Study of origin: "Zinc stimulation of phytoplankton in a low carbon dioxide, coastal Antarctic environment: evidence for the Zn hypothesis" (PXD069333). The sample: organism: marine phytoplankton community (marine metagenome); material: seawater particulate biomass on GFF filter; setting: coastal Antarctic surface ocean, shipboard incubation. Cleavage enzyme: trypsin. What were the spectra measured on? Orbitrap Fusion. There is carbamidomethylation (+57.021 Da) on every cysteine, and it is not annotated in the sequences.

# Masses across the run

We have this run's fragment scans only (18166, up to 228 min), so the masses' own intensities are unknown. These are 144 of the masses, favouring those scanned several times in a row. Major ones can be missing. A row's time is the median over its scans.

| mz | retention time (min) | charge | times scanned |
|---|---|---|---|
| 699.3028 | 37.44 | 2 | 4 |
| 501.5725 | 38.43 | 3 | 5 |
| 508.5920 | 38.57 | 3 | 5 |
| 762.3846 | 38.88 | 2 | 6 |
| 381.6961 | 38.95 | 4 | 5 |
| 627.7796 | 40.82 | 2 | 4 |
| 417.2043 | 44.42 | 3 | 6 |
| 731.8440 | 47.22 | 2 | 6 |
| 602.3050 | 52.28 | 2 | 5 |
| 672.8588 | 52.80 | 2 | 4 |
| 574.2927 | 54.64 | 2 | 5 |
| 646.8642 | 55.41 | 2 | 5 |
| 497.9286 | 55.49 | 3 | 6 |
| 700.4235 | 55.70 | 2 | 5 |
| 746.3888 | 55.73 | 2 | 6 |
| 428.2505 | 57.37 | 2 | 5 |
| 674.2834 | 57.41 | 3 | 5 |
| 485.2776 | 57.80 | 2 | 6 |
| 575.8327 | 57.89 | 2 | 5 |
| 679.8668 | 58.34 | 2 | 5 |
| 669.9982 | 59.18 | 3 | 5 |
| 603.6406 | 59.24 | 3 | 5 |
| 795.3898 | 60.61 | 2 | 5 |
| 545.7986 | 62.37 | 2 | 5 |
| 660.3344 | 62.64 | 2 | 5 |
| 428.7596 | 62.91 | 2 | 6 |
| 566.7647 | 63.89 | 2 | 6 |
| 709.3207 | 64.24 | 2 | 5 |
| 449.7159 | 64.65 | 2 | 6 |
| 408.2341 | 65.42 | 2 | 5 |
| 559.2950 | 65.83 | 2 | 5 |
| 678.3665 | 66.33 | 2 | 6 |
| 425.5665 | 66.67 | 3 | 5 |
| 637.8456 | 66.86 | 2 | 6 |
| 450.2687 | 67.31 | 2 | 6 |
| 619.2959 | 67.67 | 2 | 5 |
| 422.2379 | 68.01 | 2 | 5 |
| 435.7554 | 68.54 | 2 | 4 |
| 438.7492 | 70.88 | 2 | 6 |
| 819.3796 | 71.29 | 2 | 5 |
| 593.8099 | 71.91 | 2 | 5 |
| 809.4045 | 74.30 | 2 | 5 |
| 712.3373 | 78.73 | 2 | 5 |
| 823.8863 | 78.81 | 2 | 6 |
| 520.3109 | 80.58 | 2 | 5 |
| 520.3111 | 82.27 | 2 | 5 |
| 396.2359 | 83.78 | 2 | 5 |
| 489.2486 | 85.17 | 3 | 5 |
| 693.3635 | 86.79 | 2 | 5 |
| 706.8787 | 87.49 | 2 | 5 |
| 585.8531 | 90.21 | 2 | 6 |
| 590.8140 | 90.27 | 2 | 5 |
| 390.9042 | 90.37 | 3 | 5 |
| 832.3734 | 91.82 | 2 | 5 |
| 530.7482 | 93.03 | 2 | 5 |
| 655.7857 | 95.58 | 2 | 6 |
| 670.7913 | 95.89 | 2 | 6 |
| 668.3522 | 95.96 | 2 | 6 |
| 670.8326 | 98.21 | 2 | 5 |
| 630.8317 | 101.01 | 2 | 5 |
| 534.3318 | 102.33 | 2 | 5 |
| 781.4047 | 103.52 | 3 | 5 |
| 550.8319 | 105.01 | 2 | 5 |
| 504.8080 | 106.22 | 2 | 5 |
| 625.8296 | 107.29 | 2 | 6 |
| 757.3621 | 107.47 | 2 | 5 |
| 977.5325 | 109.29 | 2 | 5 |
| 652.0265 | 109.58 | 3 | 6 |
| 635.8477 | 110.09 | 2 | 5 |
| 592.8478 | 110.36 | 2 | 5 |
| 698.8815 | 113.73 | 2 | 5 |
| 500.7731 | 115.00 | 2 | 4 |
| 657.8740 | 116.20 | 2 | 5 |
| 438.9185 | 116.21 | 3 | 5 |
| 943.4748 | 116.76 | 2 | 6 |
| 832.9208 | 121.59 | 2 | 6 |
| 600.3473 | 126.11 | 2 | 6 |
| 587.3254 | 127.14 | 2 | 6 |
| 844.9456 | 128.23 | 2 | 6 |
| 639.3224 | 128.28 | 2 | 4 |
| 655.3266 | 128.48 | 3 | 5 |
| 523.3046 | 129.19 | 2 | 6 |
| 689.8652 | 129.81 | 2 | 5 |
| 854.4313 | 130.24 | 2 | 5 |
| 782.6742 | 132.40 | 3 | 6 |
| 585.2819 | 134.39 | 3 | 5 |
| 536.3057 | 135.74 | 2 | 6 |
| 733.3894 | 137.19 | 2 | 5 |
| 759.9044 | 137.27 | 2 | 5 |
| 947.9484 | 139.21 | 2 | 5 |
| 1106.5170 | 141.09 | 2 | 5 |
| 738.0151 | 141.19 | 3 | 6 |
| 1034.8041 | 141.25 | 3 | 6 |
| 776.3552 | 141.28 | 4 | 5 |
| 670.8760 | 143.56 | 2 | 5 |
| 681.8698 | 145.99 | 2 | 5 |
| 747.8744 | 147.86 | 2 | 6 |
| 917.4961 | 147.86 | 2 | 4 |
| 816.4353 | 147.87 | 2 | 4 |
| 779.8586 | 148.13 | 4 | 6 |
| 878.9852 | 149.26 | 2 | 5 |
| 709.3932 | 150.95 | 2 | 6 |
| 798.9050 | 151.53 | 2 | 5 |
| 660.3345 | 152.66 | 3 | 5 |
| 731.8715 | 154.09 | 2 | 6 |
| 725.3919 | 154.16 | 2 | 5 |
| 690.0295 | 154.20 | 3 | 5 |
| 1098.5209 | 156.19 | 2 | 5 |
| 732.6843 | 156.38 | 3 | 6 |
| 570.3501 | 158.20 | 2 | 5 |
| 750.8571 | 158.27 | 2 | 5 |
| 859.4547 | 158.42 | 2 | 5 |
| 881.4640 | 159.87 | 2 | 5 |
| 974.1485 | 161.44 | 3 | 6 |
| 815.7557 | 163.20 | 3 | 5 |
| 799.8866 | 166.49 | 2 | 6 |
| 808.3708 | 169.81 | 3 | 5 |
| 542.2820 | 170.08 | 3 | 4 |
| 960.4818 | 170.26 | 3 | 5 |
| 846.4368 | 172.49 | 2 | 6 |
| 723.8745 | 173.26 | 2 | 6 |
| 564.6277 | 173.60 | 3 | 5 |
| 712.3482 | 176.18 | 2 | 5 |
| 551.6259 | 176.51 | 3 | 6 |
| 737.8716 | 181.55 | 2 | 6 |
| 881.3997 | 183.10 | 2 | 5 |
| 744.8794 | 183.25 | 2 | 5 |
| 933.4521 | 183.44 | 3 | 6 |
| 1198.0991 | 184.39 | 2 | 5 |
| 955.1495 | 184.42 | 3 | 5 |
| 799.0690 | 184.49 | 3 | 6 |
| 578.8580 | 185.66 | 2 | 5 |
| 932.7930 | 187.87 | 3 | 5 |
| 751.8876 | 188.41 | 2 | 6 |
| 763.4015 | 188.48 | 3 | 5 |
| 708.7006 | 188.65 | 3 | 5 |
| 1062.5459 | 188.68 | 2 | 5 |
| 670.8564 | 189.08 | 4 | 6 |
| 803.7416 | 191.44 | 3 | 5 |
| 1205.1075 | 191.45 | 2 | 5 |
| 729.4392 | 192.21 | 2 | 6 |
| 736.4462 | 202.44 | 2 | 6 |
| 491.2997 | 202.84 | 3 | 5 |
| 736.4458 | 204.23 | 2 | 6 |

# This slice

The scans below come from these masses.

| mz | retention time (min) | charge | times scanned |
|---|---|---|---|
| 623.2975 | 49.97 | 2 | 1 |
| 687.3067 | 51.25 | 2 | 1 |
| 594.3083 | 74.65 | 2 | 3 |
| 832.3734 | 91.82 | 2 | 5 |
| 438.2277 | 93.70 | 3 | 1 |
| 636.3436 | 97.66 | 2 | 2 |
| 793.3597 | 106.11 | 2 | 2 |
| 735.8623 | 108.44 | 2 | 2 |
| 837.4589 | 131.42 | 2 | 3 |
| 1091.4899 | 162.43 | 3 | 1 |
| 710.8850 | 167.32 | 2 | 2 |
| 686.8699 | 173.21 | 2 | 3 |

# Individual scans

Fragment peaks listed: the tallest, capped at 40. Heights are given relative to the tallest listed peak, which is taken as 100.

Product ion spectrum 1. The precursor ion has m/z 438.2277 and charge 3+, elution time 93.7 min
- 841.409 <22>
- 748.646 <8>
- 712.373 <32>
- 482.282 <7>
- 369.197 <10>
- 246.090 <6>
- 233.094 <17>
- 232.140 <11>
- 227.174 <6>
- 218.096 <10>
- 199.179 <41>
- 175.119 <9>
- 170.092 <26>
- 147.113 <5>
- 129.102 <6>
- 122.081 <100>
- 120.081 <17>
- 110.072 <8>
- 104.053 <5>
Marked peaks: M immonium (104.053) | H immonium (110.072) | y1+ (175.119) | a2+ (199.179) | internal NM-CO (218.096) | b2+ (227.174) | y2+ (232.140) | internal NM (246.090) | y3+ (369.197) | y4+ (482.282) | y6+ (712.373) | y7+ (841.409)
Suggested sequence: LLNMEETLHGR, near certain, 99%

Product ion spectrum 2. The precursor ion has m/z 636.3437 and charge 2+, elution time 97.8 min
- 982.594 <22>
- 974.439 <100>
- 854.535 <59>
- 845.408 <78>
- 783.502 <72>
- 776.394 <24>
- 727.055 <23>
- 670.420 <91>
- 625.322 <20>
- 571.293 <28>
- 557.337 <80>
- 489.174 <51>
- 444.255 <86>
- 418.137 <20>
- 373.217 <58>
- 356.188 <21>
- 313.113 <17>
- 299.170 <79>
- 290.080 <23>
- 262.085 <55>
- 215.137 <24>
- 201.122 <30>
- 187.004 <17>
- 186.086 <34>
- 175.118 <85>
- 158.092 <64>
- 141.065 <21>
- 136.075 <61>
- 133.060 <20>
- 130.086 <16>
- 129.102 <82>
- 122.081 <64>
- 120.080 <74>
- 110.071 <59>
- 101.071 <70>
Marked peaks: Q immonium (101.071) | y1-NH3+ (158.092) | y1+ (175.118) | a2+ (262.085) | b2+ (290.080) | y3-NH3+ (356.188) | y3+ (373.217) | b3+ (418.137) | y4+ (444.255) | b4+ (489.174) | y5+ (557.337) | y6+ (670.420) | y7+ (783.502) | y8+ (854.535) | y9+ (982.594)
Suggested sequence: ECQALILAPTR, near certain, 99%

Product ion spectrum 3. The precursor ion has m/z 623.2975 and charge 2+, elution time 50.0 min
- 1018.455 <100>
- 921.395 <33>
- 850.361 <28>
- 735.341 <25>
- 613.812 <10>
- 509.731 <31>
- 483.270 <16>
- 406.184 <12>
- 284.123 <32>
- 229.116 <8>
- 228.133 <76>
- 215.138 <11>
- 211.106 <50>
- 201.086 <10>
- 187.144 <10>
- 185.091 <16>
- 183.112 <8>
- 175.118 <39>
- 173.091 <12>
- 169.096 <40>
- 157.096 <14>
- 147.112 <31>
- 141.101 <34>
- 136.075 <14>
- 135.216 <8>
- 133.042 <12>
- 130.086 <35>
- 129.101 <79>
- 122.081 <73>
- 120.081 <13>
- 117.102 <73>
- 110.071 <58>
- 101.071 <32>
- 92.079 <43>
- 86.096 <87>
Marked peaks: L/I immonium (86.096) | Q immonium (101.071) | C(cam) immonium (133.042) | internal PA-CO (141.101) | internal PA (169.096) | internal EA-CO (173.091) | y1+ (175.118) | internal EA (201.086) | b2-NH3+ (211.106) | b2+ (228.133) | internal DL (229.116) | internal PAD (284.123) | y3+ (406.184) | y9++ (509.731) | y6+ (735.341) | y7+ (850.361) | y8+ (921.395) | y9+ (1018.455)
Suggested sequence: VQPADLSEACR, near certain, 99%

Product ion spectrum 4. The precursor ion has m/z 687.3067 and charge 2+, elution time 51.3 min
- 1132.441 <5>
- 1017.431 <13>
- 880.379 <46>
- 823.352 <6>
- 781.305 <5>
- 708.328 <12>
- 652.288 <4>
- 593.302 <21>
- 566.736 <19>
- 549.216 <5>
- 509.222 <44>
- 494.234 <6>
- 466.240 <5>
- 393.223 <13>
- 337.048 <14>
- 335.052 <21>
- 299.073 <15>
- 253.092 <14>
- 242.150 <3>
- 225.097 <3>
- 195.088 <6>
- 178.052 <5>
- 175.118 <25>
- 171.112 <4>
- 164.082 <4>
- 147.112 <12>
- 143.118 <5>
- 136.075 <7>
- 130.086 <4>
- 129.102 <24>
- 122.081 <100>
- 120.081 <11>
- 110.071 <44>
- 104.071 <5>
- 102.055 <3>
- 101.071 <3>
Marked peaks: a2+ (101.071) | E immonium (102.055) | H immonium (110.071) | F immonium (120.081) | internal GI-CO (143.118) | internal GI (171.112) | y1+ (175.118) | internal HG (195.088) | internal DH-CO (225.097) | b3+ (242.150) | internal DH (253.092) | y3+ (393.223) | a5+ (466.240) | b5+ (494.234) | y9++ (509.222) | y10++ (566.736) | y5+ (593.302) | y6+ (708.328) | b8+ (781.305) | y7+ (823.352) | y8+ (880.379) | y9+ (1017.431)
Suggested sequence: AGIDHGDDAEAFR, near certain, 99%

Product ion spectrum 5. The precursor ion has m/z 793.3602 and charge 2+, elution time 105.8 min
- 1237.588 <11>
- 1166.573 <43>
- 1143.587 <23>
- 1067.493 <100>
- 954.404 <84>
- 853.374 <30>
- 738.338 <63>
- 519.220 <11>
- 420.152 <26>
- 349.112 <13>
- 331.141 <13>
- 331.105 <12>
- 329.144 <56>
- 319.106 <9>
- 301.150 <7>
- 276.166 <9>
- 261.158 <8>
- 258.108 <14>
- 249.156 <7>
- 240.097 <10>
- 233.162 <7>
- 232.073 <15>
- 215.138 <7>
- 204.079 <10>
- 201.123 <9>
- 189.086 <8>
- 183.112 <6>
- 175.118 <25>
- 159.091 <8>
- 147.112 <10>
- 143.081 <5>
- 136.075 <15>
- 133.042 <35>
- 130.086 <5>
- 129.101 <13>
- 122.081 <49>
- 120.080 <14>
Marked peaks: F immonium (120.080) | C(cam) immonium (133.042) | y1+ (175.118) | b2+ (189.086) | internal CA-CO (204.079) | internal IT (215.138) | internal CA (232.073) | y2+ (276.166) | internal SCA (319.106) | b3-H2O+ (331.105) | internal CAV (331.141) | b3+ (349.112) | b4+ (420.152) | b5+ (519.220) | y6+ (738.338) | y7+ (853.374) | y8+ (954.404) | y9+ (1067.493) | y10+ (1166.573) | y11+ (1237.588)
Suggested sequence: TSCAVITDFGEETR, near certain, 99%

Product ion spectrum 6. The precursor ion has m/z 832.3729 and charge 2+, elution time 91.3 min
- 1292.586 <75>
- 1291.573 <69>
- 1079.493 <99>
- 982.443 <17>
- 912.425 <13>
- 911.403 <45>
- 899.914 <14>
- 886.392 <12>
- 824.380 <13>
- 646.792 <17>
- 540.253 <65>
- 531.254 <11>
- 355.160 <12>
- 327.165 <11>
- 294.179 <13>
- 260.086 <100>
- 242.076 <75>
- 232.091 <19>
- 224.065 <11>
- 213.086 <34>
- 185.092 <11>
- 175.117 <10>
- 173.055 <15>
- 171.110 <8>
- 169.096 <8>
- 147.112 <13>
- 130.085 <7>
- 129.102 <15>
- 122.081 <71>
Marked peaks: none made
Suggested sequence: no peptide assigned

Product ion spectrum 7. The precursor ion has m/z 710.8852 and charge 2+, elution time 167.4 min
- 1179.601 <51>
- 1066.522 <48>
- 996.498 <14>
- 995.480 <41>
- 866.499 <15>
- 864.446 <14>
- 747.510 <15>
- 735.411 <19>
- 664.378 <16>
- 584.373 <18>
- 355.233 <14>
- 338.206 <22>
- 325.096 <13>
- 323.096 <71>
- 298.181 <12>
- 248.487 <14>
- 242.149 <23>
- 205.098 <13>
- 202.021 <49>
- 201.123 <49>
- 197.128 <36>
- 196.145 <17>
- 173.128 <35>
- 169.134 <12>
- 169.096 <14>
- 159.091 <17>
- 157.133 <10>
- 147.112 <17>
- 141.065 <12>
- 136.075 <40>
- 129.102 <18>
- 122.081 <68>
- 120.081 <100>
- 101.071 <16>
Marked peaks: a1+ (101.071) | Y immonium (136.075) | b2+ (242.149) | b3-NH3+ (338.206) | b3+ (355.233) | y6+ (664.378) | y7+ (735.411) | y8+ (864.446) | y9+ (995.480) | y10+ (1066.522) | y11+ (1179.601)
Suggested sequence: QLLAMEAYAAALR, near certain, 99%

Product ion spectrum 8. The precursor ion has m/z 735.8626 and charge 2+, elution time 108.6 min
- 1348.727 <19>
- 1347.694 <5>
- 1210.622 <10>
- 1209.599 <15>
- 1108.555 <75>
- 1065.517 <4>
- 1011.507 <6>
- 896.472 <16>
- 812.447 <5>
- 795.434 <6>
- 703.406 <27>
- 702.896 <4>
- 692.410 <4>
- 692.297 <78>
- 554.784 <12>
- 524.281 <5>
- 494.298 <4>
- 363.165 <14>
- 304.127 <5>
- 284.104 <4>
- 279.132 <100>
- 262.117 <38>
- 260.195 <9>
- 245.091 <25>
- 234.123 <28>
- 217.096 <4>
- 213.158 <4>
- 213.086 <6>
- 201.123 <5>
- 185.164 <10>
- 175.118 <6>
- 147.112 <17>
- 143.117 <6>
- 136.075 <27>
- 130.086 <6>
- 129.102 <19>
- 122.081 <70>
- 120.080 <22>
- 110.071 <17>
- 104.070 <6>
Marked peaks: F immonium (120.080) | Y immonium (136.075) | y1+ (175.118) | a2+ (234.123) | b2-NH3+ (245.091) | b2+ (262.117) | b3+ (363.165) | y4+ (524.281) | y10++ (554.784) | y7+ (795.434) | y8+ (896.472) | y9+ (1011.507) | y10+ (1108.555) | y11+ (1209.599)
Suggested sequence: NFTPDTGTLSVYR, near certain, 99%

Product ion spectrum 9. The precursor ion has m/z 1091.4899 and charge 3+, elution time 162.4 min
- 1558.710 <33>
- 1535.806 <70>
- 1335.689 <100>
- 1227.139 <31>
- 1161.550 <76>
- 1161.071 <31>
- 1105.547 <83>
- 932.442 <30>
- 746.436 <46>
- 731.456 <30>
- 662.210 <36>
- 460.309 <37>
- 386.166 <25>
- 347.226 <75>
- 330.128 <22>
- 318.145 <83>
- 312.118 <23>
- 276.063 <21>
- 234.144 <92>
Marked peaks: y2+ (234.144) | internal CD (276.063) | b3-H2O+ (312.118) | b3+ (330.128) | y3+ (347.226) | y4+ (460.309) | b6+ (662.210) | y7+ (731.456) | y23++ (1105.547) | y24-NH3++ (1161.071) | y15+ (1335.689) | y17+ (1535.806)
Suggested sequence: EAEGCDCLQGFTMTHSLGGGTGSGMGTLLISK, very likely, 90%

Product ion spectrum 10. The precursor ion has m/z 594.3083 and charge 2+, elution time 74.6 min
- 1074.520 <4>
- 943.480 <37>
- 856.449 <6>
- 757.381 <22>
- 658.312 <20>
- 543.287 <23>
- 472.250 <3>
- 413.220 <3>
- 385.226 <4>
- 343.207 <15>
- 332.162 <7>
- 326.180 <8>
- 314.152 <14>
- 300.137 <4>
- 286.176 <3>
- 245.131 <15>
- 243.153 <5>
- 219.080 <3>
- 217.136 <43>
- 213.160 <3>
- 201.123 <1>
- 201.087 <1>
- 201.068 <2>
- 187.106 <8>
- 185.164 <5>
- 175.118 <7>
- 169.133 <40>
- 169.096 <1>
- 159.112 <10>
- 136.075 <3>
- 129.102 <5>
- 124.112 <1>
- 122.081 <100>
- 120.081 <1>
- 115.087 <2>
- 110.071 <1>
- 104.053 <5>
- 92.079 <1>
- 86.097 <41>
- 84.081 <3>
Marked peaks: L/I immonium (86.097) | M immonium (104.053) | internal SV-CO (159.112) | internal PA (169.096) | y1+ (175.118) | internal SV (187.106) | internal MS-H2O (201.068) | internal AE (201.087) | a2+ (217.136) | internal MS (219.080) | b2+ (245.131) | internal SVV (286.176) | b3-H2O+ (314.152) | y3-NH3+ (326.180) | b3+ (332.162) | y3+ (343.207) | b4-H2O+ (413.220) | y4+ (472.250) | y5+ (543.287) | y6+ (658.312) | y7+ (757.381) | y8+ (856.449) | y9+ (943.480) | y10+ (1074.520)
Suggested sequence: IMSVVDAEPAR, near certain, 99%

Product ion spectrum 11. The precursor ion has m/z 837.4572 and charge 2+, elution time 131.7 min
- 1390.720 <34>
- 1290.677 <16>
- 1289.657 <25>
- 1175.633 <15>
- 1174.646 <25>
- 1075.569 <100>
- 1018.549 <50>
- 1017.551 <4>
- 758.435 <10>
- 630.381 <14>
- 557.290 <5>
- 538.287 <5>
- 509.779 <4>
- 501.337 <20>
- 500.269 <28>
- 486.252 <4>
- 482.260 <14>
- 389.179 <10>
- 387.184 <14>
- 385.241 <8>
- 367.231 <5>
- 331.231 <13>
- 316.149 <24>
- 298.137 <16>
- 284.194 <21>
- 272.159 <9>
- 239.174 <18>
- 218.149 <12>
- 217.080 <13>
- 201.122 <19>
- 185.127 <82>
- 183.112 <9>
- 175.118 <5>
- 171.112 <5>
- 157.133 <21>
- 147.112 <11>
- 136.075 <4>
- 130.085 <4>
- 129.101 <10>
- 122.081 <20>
Marked peaks: y1-H2O+ (129.101) | y1-NH3+ (130.085) | Y immonium (136.075) | y1+ (147.112) | a2+ (157.133) | internal AV (171.112) | b2+ (185.127) | y2-NH3+ (201.122) | internal TD (217.080) | y2+ (218.149) | internal AVT (272.159) | b3+ (284.194) | internal VTD-H2O (298.137) | internal VTD (316.149) | y3+ (331.231) | b4-H2O+ (367.231) | b4+ (385.241) | internal AVTD (387.184) | internal PYQ (389.179) | b5-H2O+ (482.260) | b5+ (500.269) | y5+ (501.337) | y9++ (509.779) | y10++ (538.287) | y6+ (630.381) | y7+ (758.435) | y9+ (1018.549) | y10+ (1075.569) | y11+ (1174.646) | y12+ (1289.657) | y13+ (1390.720)
Suggested sequence: LAVTDVGPYQEGLLAK, near certain, 99%

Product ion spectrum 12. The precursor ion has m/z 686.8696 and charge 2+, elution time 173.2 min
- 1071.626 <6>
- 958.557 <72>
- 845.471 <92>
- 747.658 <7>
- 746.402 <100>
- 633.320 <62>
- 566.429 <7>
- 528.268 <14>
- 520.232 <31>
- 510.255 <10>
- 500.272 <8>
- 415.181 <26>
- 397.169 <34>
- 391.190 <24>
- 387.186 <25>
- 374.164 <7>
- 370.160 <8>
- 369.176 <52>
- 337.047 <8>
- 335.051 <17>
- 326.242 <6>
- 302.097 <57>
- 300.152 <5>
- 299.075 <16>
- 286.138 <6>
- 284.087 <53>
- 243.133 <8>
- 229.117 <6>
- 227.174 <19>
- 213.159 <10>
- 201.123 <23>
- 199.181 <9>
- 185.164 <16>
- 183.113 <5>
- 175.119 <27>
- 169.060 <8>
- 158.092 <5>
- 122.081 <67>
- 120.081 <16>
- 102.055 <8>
Marked peaks: a1+ (102.055) | y1-NH3+ (158.092) | b2-H2O+ (169.060) | y1+ (175.119) | internal LV-CO (185.164) | internal IL-CO (199.181) | internal DI-CO (201.123) | internal LV (213.159) | internal IL (227.174) | internal DI (229.117) | internal LE (243.133) | b3-H2O+ (284.087) | internal GDI (286.138) | b3+ (302.097) | internal ILV (326.242) | y3-NH3+ (374.164) | a4+ (387.186) | y3+ (391.190) | b4-H2O+ (397.169) | b4+ (415.181) | a5+ (500.272) | b5-H2O+ (510.255) | y4+ (520.232) | b5+ (528.268) | y5+ (633.320) | y6+ (746.402) | y7+ (845.471) | y8+ (958.557) | y9+ (1071.626)
Suggested sequence: EGDILVLLESER, near certain, 99%

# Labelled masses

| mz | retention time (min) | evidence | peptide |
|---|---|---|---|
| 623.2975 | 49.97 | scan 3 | VQPADLSEACR |
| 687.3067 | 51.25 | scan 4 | AGIDHGDDAEAFR |
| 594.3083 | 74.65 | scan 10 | IMSVVDAEPAR |
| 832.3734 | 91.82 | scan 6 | no label |
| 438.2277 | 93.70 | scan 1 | LLNMEETLHGR |
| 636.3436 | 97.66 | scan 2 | ECQALILAPTR |
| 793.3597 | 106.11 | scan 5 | TSCAVITDFGEETR |
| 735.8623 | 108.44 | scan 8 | NFTPDTGTLSVYR |
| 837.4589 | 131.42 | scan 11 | LAVTDVGPYQEGLLAK |
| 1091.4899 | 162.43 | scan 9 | EAEGCDCLQGFTMTHSLGGGTGSGMGTLLISK |
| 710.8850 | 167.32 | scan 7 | QLLAMEAYAAALR |
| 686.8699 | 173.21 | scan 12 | EGDILVLLESER |